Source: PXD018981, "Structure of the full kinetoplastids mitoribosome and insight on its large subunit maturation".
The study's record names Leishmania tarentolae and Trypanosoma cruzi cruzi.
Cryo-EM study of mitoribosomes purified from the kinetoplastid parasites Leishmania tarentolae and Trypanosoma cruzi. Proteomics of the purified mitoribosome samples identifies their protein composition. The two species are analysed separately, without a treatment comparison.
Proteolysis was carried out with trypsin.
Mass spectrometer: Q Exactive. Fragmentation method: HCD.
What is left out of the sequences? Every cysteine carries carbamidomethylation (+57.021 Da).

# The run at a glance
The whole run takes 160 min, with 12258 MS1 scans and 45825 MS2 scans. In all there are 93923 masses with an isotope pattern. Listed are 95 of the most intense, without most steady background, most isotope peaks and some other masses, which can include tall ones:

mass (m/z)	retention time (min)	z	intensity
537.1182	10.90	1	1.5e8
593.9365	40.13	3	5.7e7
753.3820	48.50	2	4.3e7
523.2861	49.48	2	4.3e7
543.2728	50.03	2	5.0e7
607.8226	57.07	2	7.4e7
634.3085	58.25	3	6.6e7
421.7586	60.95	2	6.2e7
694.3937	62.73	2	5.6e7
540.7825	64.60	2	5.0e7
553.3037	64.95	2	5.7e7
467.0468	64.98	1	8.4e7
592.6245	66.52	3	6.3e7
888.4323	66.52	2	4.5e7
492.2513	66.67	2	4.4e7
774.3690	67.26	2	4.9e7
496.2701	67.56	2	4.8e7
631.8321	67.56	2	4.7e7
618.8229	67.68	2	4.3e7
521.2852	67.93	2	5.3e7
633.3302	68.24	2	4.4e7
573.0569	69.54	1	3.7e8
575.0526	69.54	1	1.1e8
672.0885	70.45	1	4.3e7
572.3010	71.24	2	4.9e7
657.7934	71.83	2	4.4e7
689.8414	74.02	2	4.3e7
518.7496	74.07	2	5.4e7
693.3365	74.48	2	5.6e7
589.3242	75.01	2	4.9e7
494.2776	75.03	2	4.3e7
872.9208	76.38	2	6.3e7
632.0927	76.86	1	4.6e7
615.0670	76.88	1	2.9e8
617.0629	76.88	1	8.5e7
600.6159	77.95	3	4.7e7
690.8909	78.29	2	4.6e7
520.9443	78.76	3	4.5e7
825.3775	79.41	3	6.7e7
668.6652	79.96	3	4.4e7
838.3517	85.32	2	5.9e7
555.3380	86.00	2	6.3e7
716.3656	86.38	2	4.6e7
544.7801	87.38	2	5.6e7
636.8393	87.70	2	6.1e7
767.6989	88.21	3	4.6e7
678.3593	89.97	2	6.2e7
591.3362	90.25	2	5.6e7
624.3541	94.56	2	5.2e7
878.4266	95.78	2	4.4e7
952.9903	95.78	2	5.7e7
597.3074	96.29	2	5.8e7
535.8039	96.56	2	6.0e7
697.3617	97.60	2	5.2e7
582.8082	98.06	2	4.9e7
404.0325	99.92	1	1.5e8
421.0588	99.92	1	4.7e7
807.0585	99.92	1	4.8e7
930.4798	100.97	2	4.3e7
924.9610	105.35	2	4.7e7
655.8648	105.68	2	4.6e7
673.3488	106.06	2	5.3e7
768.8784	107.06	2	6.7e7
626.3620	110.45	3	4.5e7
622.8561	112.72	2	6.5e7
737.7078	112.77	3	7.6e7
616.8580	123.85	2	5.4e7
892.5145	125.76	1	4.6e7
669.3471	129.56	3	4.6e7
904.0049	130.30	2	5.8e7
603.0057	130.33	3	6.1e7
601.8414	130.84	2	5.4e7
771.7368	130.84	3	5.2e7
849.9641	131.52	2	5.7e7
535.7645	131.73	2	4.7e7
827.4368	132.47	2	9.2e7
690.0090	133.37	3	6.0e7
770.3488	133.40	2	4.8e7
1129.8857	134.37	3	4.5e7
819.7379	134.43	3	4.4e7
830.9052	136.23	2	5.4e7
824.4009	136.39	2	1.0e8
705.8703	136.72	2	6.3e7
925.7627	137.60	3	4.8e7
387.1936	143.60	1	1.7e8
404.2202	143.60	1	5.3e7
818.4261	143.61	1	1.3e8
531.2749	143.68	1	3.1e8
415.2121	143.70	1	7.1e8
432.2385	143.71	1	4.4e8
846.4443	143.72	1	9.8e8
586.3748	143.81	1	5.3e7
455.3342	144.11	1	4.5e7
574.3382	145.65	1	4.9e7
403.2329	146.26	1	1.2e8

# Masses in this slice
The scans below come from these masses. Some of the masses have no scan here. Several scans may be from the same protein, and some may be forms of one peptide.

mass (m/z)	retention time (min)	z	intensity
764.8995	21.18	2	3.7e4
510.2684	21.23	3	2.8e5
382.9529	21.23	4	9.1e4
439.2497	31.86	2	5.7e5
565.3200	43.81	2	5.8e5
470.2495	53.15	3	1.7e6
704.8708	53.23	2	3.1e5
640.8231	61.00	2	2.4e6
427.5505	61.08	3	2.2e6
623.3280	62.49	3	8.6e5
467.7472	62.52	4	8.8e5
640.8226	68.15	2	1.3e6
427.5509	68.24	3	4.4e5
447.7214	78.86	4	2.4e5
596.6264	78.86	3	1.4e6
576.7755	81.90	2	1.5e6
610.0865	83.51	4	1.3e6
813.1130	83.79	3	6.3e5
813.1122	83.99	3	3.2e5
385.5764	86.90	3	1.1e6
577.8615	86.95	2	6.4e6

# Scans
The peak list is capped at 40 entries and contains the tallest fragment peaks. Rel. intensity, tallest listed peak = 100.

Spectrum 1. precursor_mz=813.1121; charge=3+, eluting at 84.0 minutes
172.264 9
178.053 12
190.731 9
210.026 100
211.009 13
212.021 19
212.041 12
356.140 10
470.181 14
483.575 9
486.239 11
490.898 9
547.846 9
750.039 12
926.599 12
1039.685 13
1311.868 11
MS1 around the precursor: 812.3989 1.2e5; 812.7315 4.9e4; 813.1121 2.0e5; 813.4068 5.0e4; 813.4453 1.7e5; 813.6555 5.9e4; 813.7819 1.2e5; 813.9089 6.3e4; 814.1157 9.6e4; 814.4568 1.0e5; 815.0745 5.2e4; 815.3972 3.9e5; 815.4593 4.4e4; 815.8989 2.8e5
Peak assignments: y(8) 926.599 | y(9) +L 1039.685 | b(3) +SMH 356.140 | b(4) +N 470.181
Assignment: SMHNQGTLQSAKDLPIKTINIK (possible)
Protein: Uncharacterized protein (LtaPh_2824300, A0A640KLN4), if the peptide is right

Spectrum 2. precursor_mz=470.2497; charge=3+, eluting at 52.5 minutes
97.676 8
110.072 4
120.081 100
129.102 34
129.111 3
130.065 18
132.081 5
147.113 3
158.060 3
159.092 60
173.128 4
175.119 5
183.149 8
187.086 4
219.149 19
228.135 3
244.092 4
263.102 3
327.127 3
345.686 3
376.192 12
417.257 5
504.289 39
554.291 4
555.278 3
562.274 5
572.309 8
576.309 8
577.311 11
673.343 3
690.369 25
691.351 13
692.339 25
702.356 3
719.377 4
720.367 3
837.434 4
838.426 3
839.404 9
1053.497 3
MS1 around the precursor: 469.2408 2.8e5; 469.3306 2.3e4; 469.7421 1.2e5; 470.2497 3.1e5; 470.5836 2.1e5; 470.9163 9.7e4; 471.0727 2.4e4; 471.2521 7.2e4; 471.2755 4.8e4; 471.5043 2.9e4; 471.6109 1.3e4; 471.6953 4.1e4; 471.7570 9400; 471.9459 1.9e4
Peak assignments: y(1) +K 147.113 | y(3) +NR 417.257 | y(4) +S 504.289 | y(5) +W 690.369 | y(5)(2+) 345.686 | y(6) +F 837.434 | y(8) +DT 1053.497 | b(5) 572.309 | b(6) +F 719.377 | y(1)-H2O 129.102 | y(5)-NH3 673.343 | b(5)-H2O 554.291 | b(5)-NH3 555.278 | b(6)-NH3 702.356 | internal-VQ 228.135 | internal-QD 244.092 | imm. F 120.081 | imm. W 159.092
Assignment: KVQDTFWSNRK (confident)
Protein: Uncharacterized protein (LtaPh_2824300, A0A640KLN4)

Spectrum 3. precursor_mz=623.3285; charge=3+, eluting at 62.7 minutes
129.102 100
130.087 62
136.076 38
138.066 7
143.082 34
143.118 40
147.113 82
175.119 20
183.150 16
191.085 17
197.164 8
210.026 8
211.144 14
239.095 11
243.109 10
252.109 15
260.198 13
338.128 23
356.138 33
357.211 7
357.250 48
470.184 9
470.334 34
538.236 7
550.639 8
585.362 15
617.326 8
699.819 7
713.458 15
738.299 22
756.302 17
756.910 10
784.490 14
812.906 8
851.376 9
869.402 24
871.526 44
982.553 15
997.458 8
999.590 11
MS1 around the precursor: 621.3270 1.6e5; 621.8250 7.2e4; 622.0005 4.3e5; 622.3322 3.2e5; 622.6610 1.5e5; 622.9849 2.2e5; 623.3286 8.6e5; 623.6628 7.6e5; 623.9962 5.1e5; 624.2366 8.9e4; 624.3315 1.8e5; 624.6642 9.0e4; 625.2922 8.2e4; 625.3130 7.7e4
Peak assignments: y(1) +K 147.113 | y(2) +I 260.198 | y(3) +P 357.250 | y(4) +L 470.334 | y(5) +D 585.362 | y(6) +K 713.458 | y(7) +A 784.490 | y(8) +S 871.526 | y(9) +Q 999.590 | y(14)(2+) 756.910 | y(15)(3+) +H 550.639 | b(3) +SMH 356.138 | b(4) +N 470.184 | b(7) +QGT 756.302 | b(8) +L 869.402 | b(9) +Q 997.458 | b(13)(2+) 699.819 | y(1)-H2O 129.102 | y(1)-NH3 130.087 | y(9)-NH3 982.553 | b(3)-H2O 338.128 | b(7)-H2O 738.299 | b(8)-H2O 851.376 | a(2) 191.085 | parent-H2O(3+) 617.326 | internal-LP-CO 183.150 | internal-LP 211.144 | internal-NQ 243.109 | internal-HN 252.109 | internal-KDL 357.211
Assignment: SMHNQGTLQSAKDLPIK (confident)
Protein: Uncharacterized protein (LtaPh_2824300, A0A640KLN4)

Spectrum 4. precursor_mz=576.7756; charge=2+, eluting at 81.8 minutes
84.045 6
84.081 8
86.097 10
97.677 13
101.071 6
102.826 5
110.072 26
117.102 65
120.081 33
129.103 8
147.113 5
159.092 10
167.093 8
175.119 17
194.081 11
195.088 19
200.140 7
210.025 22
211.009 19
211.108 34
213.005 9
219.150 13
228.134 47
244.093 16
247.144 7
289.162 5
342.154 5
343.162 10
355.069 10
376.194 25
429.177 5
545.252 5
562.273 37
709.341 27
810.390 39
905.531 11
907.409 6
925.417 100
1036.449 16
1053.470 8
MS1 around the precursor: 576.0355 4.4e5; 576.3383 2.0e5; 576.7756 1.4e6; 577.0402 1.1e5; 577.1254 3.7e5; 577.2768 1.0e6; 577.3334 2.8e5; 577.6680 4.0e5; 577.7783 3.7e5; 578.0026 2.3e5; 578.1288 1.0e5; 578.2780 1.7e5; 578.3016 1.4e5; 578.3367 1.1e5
Peak assignments: y(1) +R 175.119 | y(2) +N 289.162 | y(3) +S 376.194 | y(4) +W 562.273 | y(5) +F 709.341 | y(6) +T 810.390 | y(7) +D 925.417 | y(8) +Q 1053.470 | b(2) +VQ 228.134 | b(3) +D 343.162 | y(4)-NH3 545.252 | y(7)-H2O 907.409 | y(8)-NH3 1036.449 | b(2)-NH3 211.108 | a(2) 200.140 | internal-QD 244.093 | imm. Q-NH3 84.045 | imm. Q 101.071 | imm. F 120.081 | imm. W 159.092
Assignment: VQDTFWSNR (confident)
Protein: Uncharacterized protein (LtaPh_2824300, A0A640KLN4)

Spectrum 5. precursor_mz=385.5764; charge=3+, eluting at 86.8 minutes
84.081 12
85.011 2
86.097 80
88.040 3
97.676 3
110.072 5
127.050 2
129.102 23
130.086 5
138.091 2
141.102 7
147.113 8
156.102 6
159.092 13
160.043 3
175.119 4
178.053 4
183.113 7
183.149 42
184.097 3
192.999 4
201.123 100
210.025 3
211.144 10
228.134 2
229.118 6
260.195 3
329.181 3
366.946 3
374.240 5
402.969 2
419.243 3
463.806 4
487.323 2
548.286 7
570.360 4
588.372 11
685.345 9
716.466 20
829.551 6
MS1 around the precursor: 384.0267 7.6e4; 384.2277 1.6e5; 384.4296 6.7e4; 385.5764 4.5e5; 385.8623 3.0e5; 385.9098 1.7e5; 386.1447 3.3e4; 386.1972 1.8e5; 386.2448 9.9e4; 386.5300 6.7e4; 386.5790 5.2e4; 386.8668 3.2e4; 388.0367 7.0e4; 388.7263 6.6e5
Peak assignments: y(1) +K 147.113 | y(2) +I 260.195 | y(3) +N 374.240 | y(4) +I 487.323 | y(5) +T 588.372 | y(6) +K 716.466 | y(7) +I 829.551 | y(8)(2+) +P 463.806 | b(2) +DL 229.118 | y(1)-H2O 129.102 | y(1)-NH3 130.086 | y(5)-H2O 570.360 | a(1) 88.040 | a(2) 201.123 | internal-LP-CO 183.149 | internal-LP 211.144 | internal-IN 228.134 | internal-TIN 329.181 | imm. K-NH3 84.081 | imm. L/I 86.097
Assignment: DLPIKTINIK (confident)
Protein: Uncharacterized protein (LtaPh_2824300, A0A640KLN4)

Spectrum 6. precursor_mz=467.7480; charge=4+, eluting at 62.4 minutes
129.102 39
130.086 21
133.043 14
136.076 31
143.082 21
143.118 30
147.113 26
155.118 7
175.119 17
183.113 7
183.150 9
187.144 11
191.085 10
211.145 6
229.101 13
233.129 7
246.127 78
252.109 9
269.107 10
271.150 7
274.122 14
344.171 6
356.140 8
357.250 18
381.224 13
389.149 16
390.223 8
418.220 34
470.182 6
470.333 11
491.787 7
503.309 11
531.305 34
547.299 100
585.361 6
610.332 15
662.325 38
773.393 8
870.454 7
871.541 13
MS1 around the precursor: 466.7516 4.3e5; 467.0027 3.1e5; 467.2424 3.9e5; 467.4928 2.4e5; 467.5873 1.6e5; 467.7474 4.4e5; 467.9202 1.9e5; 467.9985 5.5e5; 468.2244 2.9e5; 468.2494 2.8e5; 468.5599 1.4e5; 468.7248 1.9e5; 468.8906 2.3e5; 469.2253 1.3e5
Same neutral mass as scan 3, in a different charge state and at about the same time. Recurring here: scan 3's b(3), b(4), y(1), y(3), y(4) and y(5).
Peak assignments: y(1) +K 147.113 | y(3) +PI 357.250 | y(4) +L 470.333 | y(5) +D 585.361 | b(3) +SMH 356.140 | b(4) +N 470.182 | y(1)-H2O 129.102 | y(1)-NH3 130.086 | y(9)-NH3(2+) 491.787 | a(2) 191.085
Assignment: SMHNQGTLQSAKDLPIK (probable)
Protein: Uncharacterized protein (LtaPh_2824300, A0A640KLN4)

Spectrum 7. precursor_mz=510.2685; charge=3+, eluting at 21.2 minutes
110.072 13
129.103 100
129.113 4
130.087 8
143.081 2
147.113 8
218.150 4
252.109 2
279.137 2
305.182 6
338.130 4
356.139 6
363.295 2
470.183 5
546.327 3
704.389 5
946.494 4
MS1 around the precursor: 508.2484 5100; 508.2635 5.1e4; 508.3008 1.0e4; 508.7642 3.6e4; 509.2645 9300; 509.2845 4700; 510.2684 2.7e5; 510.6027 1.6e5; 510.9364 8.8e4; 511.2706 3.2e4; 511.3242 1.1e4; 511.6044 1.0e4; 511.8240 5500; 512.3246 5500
Peak assignments: y(1) +K 147.113 | y(2) +A 218.150 | y(3) +S 305.182 | y(5) +LQ 546.327 | y(7) +GT 704.389 | y(9) +NQ 946.494 | y(1)-H2O 129.103 | y(1)-NH3 130.087 | internal-SMH-H2O 338.130 | internal-SMH 356.139 | internal-SMHN 470.183 | imm. H 110.072
Assignment: VKSMHNQGTLQSAK (probable)
Protein: Uncharacterized protein (LtaPh_2824300, A0A640KLN4)

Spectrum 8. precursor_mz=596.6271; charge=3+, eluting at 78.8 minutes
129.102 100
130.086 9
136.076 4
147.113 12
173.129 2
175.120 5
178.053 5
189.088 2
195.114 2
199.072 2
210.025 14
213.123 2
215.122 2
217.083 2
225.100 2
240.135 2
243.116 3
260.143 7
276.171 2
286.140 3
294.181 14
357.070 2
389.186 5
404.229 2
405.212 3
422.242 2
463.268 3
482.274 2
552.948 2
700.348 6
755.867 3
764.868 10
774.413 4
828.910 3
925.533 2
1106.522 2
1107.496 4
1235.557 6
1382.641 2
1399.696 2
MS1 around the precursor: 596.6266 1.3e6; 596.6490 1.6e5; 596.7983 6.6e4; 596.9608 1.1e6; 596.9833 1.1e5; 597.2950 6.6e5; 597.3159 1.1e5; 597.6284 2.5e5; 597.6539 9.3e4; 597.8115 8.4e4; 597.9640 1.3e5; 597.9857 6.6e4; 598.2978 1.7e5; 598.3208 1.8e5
Peak assignments: y(1) +K 147.113 | y(2) +F 294.181 | y(3) +Q 422.242 | y(7) 925.533 | y(7)(2+) 463.268 | y(11) 1399.696 | y(11)(2+) 700.348 | y(12)(2+) +E 764.868 | y(13)(2+) +K 828.910 | y(13)(3+) 552.948 | b(2) +MK 260.143 | b(3) +E 389.186 | y(1)-H2O 129.102 | y(1)-NH3 130.086 | y(2)-H2O 276.171 | y(3)-H2O 404.229 | y(3)-NH3 405.212 | y(12)-H2O(2+) 755.867 | b(2)-NH3 243.116 | imm. Y 136.076
Assignment: MKESEEEARYLQFK (confident)
Protein: Uncharacterized protein (LtaPh_2824300, A0A640KLN4)

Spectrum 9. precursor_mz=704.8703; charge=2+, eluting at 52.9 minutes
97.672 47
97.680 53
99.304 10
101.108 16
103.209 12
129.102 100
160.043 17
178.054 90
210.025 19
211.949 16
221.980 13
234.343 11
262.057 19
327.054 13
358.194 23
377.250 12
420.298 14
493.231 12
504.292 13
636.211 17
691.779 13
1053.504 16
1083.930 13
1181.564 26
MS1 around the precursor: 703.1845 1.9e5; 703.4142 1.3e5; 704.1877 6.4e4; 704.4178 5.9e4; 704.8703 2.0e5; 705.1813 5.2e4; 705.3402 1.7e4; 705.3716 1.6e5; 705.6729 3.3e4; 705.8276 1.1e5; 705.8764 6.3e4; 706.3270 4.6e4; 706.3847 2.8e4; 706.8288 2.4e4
Peak assignments: y(4) 504.292 | y(8) 1053.504 | y(9) +Q 1181.564 | y(1)-H2O 129.102 | a(1) 101.108
Assignment: KVQDTFWSNRK (probable)
Protein: Uncharacterized protein (LtaPh_2824300, A0A640KLN4)

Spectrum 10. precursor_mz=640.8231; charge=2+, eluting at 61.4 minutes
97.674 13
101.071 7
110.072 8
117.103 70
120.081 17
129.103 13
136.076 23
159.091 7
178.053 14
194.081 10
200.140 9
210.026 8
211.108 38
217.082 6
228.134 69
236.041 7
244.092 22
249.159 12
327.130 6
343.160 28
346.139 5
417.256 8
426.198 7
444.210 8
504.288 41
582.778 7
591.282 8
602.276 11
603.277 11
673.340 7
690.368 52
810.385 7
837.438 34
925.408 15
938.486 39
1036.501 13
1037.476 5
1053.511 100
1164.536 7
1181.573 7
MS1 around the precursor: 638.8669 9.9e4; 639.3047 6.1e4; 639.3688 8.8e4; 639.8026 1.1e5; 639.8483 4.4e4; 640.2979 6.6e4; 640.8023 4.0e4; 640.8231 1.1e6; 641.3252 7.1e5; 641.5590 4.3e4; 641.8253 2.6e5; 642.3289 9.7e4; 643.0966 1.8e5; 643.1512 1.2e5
Compared with scan 9, the neutral mass is about 128.09 Da lighter. Recurring here: scan 9's y(4), y(8) and y(9).
Peak assignments: y(3) +NRK 417.256 | y(4) +S 504.288 | y(5) +W 690.368 | y(6) +F 837.438 | y(7) +T 938.486 | y(8) +D 1053.511 | y(9) +Q 1181.573 | b(2) +VQ 228.134 | b(3) +D 343.160 | b(4) +T 444.210 | b(5) +F 591.282 | y(1)-H2O 129.103 | y(5)-NH3 673.340 | y(9)-NH3 1164.536 | y(9)-NH3(2+) 582.778 | b(2)-NH3 211.108 | b(4)-H2O 426.198 | a(2) 200.140 | internal-DT 217.082 | internal-QD 244.092 | imm. Q 101.071 | imm. F 120.081 | imm. W 159.091
Assignment: VQDTFWSNRK (confident)
Protein: Uncharacterized protein (LtaPh_2824300, A0A640KLN4)

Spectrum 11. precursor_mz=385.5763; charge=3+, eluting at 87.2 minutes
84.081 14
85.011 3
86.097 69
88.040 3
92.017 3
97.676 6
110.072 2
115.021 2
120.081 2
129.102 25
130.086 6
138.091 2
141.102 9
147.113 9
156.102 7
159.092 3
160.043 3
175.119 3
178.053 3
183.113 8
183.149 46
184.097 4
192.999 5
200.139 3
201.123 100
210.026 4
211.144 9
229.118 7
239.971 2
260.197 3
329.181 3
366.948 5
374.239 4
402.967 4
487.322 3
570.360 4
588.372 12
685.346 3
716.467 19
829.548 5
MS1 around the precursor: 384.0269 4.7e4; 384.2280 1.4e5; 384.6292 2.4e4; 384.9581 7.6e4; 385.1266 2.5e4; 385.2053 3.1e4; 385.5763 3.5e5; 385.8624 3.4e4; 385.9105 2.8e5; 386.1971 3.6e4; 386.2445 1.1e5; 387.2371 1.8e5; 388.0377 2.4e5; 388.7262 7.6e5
The same precursor as scan 5 and at about the same time. Shared peaks include that scan's b(2), y(1), y(2), y(3), y(4), y(5), y(6) and y(7).
Peak assignments: y(1) +K 147.113 | y(2) +I 260.197 | y(3) +N 374.239 | y(4) +I 487.322 | y(5) +T 588.372 | y(6) +K 716.467 | y(7) +I 829.548 | b(2) +DL 229.118 | y(1)-H2O 129.102 | y(1)-NH3 130.086 | y(5)-H2O 570.360 | a(1) 88.040 | a(2) 201.123 | internal-LP-CO 183.149 | internal-LP 211.144 | internal-TIN 329.181 | imm. K-NH3 84.081 | imm. L/I 86.097
Assignment: DLPIKTINIK (confident)
Protein: Uncharacterized protein (LtaPh_2824300, A0A640KLN4)

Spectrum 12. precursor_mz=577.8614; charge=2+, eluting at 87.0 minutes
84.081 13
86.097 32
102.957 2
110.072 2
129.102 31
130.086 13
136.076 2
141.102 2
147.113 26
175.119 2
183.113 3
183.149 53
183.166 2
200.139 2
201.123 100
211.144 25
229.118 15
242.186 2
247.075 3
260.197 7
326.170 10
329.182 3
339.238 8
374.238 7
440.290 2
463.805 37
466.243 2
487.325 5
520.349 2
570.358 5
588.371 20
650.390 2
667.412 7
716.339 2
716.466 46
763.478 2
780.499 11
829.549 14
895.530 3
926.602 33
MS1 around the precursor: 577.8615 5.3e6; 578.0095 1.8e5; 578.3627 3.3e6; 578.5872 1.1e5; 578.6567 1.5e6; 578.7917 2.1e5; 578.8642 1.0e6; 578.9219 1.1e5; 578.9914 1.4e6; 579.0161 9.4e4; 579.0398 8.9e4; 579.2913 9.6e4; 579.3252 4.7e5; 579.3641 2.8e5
The same neutral mass as scan 5, in a different charge state and at about the same time. Shared peaks include that scan's y(1), y(2), y(3), y(4), y(5), y(6), y(7) and y(8)(2+).
Peak assignments: y(1) +K 147.113 | y(2) +I 260.197 | y(3) +N 374.238 | y(4) +I 487.325 | y(5) +T 588.371 | y(6) +K 716.466 | y(7) +I 829.549 | y(8) +P 926.602 | y(8)(2+) 463.805 | y(9)(2+) +L 520.349 | b(2) +DL 229.118 | b(3) +P 326.170 | b(8) 895.530 | y(1)-H2O 129.102 | y(1)-NH3 130.086 | y(2)-H2O 242.186 | y(5)-H2O 570.358 | b(6)-H2O 650.390 | b(7)-H2O 763.478 | a(2) 201.123 | internal-LP-CO 183.149 | internal-LP 211.144 | internal-TIN 329.182 | internal-PIK 339.238 | internal-PIKTIN 667.412 | imm. K-NH3 84.081 | imm. L/I 86.097
Assignment: DLPIKTINIK (confident)
Protein: Uncharacterized protein (LtaPh_2824300, A0A640KLN4)

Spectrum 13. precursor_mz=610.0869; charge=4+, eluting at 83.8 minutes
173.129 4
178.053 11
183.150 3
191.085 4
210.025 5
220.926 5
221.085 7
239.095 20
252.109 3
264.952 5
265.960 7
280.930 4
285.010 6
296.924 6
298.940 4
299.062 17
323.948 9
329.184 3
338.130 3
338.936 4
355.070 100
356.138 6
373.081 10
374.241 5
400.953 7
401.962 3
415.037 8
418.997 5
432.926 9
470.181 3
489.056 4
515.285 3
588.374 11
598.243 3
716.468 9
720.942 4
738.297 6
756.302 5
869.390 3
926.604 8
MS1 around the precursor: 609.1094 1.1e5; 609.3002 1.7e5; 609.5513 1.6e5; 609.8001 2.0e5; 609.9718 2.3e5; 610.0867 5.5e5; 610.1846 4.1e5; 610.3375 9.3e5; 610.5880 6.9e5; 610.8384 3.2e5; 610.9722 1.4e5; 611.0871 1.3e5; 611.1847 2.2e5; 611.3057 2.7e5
Against scan 3, the neutral mass is about 569.35 Da heavier. The peaks in common include that scan's b(3), b(4), b(7) and b(8). Shifted by that mass: scan 3's y(1) to 716.468 (y(6) here), y(3) to 926.604 (y(8) here).
Peak assignments: y(3) +NIK 374.241 | y(5) +TI 588.374 | y(6) +K 716.468 | y(8) +PI 926.604 | y(13)(2+) 720.942 | b(3) +SMH 356.138 | b(4) +N 470.181 | b(5) +Q 598.243 | b(7) +GT 756.302 | b(8) +L 869.390 | b(3)-H2O 338.130 | b(7)-H2O 738.297 | a(2) 191.085 | internal-LQS 329.184
Assignment: SMHNQGTLQSAKDLPIKTINIK (probable)
Protein: Uncharacterized protein (LtaPh_2824300, A0A640KLN4)

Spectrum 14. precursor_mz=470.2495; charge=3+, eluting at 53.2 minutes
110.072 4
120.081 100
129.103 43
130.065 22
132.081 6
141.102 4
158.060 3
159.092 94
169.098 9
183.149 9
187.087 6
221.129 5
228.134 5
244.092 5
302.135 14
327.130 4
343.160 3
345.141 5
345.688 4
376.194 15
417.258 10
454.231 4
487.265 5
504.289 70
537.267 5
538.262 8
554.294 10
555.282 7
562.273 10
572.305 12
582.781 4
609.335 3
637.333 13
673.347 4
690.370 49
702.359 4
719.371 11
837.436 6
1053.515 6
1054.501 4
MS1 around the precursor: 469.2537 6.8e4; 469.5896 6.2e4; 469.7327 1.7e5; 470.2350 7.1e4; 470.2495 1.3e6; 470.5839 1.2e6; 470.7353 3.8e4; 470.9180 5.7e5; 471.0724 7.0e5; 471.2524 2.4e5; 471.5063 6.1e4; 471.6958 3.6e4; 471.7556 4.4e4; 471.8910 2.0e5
Same precursor as scan 2. Recurring here: that scan's b(5), b(6), y(3), y(4), y(5), y(5)(2+), y(6) and y(8).
Peak assignments: y(3) +NRK 417.258 | y(4) +S 504.289 | y(5) +W 690.370 | y(5)(2+) 345.688 | y(6) +F 837.436 | y(8) +DT 1053.515 | b(5) 572.305 | b(6) +F 719.371 | y(1)-H2O 129.103 | y(4)-NH3 487.265 | y(5)-NH3 673.347 | y(9)-NH3(2+) 582.781 | b(4)-NH3 454.231 | b(5)-H2O 554.294 | b(5)-NH3 555.282 | internal-VQ 228.134 | internal-QD 244.092 | internal-QDT-H2O 327.130 | internal-VQD 343.160 | internal-QDT 345.141 | imm. F 120.081 | imm. W 159.092
Assignment: KVQDTFWSNRK (confident)
Protein: Uncharacterized protein (LtaPh_2824300, A0A640KLN4)

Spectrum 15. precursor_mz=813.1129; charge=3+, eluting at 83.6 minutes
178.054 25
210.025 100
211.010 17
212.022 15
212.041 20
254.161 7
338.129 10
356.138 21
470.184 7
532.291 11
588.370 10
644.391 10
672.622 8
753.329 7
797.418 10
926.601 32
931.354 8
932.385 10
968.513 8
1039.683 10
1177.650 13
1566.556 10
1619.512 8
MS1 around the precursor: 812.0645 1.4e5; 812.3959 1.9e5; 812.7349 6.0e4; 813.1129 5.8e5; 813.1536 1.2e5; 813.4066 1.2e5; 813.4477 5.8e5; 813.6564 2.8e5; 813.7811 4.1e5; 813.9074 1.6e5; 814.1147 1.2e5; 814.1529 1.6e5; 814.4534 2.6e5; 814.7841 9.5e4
The same neutral mass as scan 13, at another charge and at about the same time. The peaks in common include scan 13's b(3), b(4), y(5) and y(8).
Peak assignments: y(5) 588.370 | y(8) +PIK 926.601 | y(9) +L 1039.683 | b(3) +SMH 356.138 | b(4) +N 470.184 | b(3)-H2O 338.129
Assignment: SMHNQGTLQSAKDLPIKTINIK (possible)
Protein: Uncharacterized protein (LtaPh_2824300, A0A640KLN4), if the peptide is right

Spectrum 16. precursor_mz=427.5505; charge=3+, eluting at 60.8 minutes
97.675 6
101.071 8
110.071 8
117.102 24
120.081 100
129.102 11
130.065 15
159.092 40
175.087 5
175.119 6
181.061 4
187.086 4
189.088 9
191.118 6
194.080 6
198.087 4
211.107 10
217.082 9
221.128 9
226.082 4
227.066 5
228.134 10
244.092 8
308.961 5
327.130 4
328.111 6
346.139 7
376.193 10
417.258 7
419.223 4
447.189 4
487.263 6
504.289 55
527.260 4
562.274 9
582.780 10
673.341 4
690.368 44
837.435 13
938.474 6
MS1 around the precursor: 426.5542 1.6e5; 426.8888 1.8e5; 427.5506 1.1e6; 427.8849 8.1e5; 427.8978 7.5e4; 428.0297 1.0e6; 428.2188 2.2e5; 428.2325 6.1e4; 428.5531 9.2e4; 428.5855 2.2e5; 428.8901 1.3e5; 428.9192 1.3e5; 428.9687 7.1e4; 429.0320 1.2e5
Same neutral mass as scan 10, in a different charge state. Recurring here: that scan's b(2), y(3), y(4), y(5) and y(6).
Peak assignments: y(3) +NRK 417.258 | y(4) +S 504.289 | y(5) +W 690.368 | y(6) +F 837.435 | y(6)(2+) 419.223 | y(8)(2+) +DT 527.260 | b(2) +VQ 228.134 | y(1)-H2O 129.102 | y(4)-NH3 487.263 | y(5)-NH3 673.341 | y(9)-NH3(2+) 582.780 | b(2)-NH3 211.107 | internal-DT-CO 189.088 | internal-DT 217.082 | internal-QD 244.092 | imm. Q 101.071 | imm. F 120.081 | imm. W 159.092
Assignment: VQDTFWSNRK (confident)
Protein: Uncharacterized protein (LtaPh_2824300, A0A640KLN4)

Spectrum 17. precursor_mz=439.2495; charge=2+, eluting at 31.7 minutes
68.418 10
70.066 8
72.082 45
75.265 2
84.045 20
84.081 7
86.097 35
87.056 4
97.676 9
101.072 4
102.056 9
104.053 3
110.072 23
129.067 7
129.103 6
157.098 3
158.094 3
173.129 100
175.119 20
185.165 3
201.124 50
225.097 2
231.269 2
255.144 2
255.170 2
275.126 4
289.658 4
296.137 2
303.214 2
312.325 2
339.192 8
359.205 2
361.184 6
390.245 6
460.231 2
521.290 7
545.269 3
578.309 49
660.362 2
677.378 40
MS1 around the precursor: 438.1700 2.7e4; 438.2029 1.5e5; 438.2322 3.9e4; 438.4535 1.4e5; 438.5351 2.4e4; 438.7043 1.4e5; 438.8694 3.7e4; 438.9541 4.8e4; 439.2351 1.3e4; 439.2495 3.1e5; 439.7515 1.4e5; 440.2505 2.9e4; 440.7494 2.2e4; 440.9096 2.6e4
Peak assignments: y(1) +R 175.119 | y(2) +K 303.214 | y(3) +S 390.245 | y(4) +M 521.290 | y(5) +G 578.309 | y(5)(2+) 289.658 | y(6) +V 677.378 | y(6)(2+) 339.192 | b(2) +SL 201.124 | y(1)-NH3 158.094 | a(2) 173.129 | internal-VG-CO 129.103 | internal-VG 157.098 | imm. V 72.082 | imm. K-NH3 84.081 | imm. L/I 86.097 | imm. M 104.053
Assignment: SLVGMSKR (confident)
Protein: Uncharacterized protein (LtaPh_2824300, A0A640KLN4)

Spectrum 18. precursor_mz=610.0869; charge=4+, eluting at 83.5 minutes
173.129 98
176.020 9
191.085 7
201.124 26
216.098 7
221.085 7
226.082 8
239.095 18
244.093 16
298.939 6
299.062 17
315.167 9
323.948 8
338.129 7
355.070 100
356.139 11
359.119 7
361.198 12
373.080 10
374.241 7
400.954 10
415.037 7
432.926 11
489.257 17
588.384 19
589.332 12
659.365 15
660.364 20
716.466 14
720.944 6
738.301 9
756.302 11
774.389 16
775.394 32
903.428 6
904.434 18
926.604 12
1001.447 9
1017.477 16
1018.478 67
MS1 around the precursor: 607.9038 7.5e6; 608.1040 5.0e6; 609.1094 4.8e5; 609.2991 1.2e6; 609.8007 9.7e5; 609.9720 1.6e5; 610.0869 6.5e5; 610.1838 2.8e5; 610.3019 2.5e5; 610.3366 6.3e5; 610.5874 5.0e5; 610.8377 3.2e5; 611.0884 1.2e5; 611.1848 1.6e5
Same precursor as scan 13 and at about the same time. The peaks in common include scan 13's b(3), y(3), y(6), y(8) and y(13)(2+).
Peak assignments: y(3) +NIK 374.241 | y(6) +KTI 716.466 | y(8) +PI 926.604 | y(13)(2+) 720.944 | b(3) +SMH 356.139 | b(3)-H2O 338.129 | b(7)-H2O 738.301 | a(2) 191.085
Assignment: SMHNQGTLQSAKDLPIKTINIK (probable)
Protein: Uncharacterized protein (LtaPh_2824300, A0A640KLN4)

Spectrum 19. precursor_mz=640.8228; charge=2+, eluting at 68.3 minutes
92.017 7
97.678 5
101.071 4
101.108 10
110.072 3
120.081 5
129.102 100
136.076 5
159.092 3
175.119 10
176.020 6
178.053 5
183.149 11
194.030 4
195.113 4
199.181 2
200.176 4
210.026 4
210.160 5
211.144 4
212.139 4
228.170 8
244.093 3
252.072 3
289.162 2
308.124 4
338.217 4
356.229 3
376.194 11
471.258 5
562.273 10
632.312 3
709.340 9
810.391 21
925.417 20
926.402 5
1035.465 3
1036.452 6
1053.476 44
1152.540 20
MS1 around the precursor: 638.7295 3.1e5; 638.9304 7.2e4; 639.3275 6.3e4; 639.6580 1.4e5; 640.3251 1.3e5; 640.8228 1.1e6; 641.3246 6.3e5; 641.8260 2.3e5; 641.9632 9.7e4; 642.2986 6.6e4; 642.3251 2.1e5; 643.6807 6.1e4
Compared with scan 4, this peptide measures about 128.09 Da heavier. Shared peaks include that scan's y(1), y(2), y(3), y(4), y(5), y(6), y(7) and y(8). Shifted by that mass: that scan's b(2) to 356.229 (b(3) here), b(3) to 471.258 (b(4) here).
Peak assignments: y(1) +R 175.119 | y(2) +N 289.162 | y(3) +S 376.194 | y(4) +W 562.273 | y(5) +F 709.340 | y(6) +T 810.391 | y(7) +D 925.417 | y(8) +Q 1053.476 | y(9) +V 1152.540 | b(2) +KV 228.170 | b(3) +Q 356.229 | b(4) +D 471.258 | y(8)-H2O 1035.465 | y(8)-NH3 1036.452 | b(2)-H2O 210.160 | b(2)-NH3 211.144 | b(3)-H2O 338.217 | a(1) 101.108 | a(2) 200.176 | parent-NH3(2+) 632.312 | internal-QD 244.093 | imm. Q 101.071 | imm. F 120.081 | imm. W 159.092
Assignment: KVQDTFWSNR (confident)
Protein: Uncharacterized protein (LtaPh_2824300, A0A640KLN4)

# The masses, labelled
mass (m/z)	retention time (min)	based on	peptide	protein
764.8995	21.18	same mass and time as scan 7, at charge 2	VKSMHNQGTLQSAK	Uncharacterized protein (A0A640KLN4)
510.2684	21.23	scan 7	VKSMHNQGTLQSAK	Uncharacterized protein (A0A640KLN4)
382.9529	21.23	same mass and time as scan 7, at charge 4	VKSMHNQGTLQSAK	Uncharacterized protein (A0A640KLN4)
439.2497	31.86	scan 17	SLVGMSKR	Uncharacterized protein (A0A640KLN4)
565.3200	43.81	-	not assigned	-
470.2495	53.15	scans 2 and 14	KVQDTFWSNRK	Uncharacterized protein (A0A640KLN4)
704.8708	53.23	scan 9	KVQDTFWSNRK	Uncharacterized protein (A0A640KLN4)
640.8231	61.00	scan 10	VQDTFWSNRK	Uncharacterized protein (A0A640KLN4)
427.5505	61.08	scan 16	VQDTFWSNRK	Uncharacterized protein (A0A640KLN4)
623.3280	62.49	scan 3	SMHNQGTLQSAKDLPIK	Uncharacterized protein (A0A640KLN4)
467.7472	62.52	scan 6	SMHNQGTLQSAKDLPIK	Uncharacterized protein (A0A640KLN4)
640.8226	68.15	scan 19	KVQDTFWSNR	Uncharacterized protein (A0A640KLN4)
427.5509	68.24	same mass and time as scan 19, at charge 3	KVQDTFWSNR	Uncharacterized protein (A0A640KLN4)
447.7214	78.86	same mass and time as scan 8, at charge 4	MKESEEEARYLQFK	Uncharacterized protein (A0A640KLN4)
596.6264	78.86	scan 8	MKESEEEARYLQFK	Uncharacterized protein (A0A640KLN4)
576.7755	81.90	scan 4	VQDTFWSNR	Uncharacterized protein (A0A640KLN4)
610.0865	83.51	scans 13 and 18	SMHNQGTLQSAKDLPIKTINIK	Uncharacterized protein (A0A640KLN4)
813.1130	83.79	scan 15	SMHNQGTLQSAKDLPIKTINIK (uncertain)	Uncharacterized protein (A0A640KLN4), if the peptide is right
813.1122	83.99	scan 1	SMHNQGTLQSAKDLPIKTINIK (uncertain)	Uncharacterized protein (A0A640KLN4), if the peptide is right
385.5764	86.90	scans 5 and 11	DLPIKTINIK	Uncharacterized protein (A0A640KLN4)
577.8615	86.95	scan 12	DLPIKTINIK	Uncharacterized protein (A0A640KLN4)

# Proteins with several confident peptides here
- Scans 2, 3, 4, 5, 6, 7, 8, 9, 10, 11, 12, 13, 14, 16, 17, 18 and 19: 10 peptides of Uncharacterized protein (LtaPh_2824300, A0A640KLN4). These scans cover residues 178-210 and 216-239 of its 244 residues. Scans 1 and 15 may belong here too.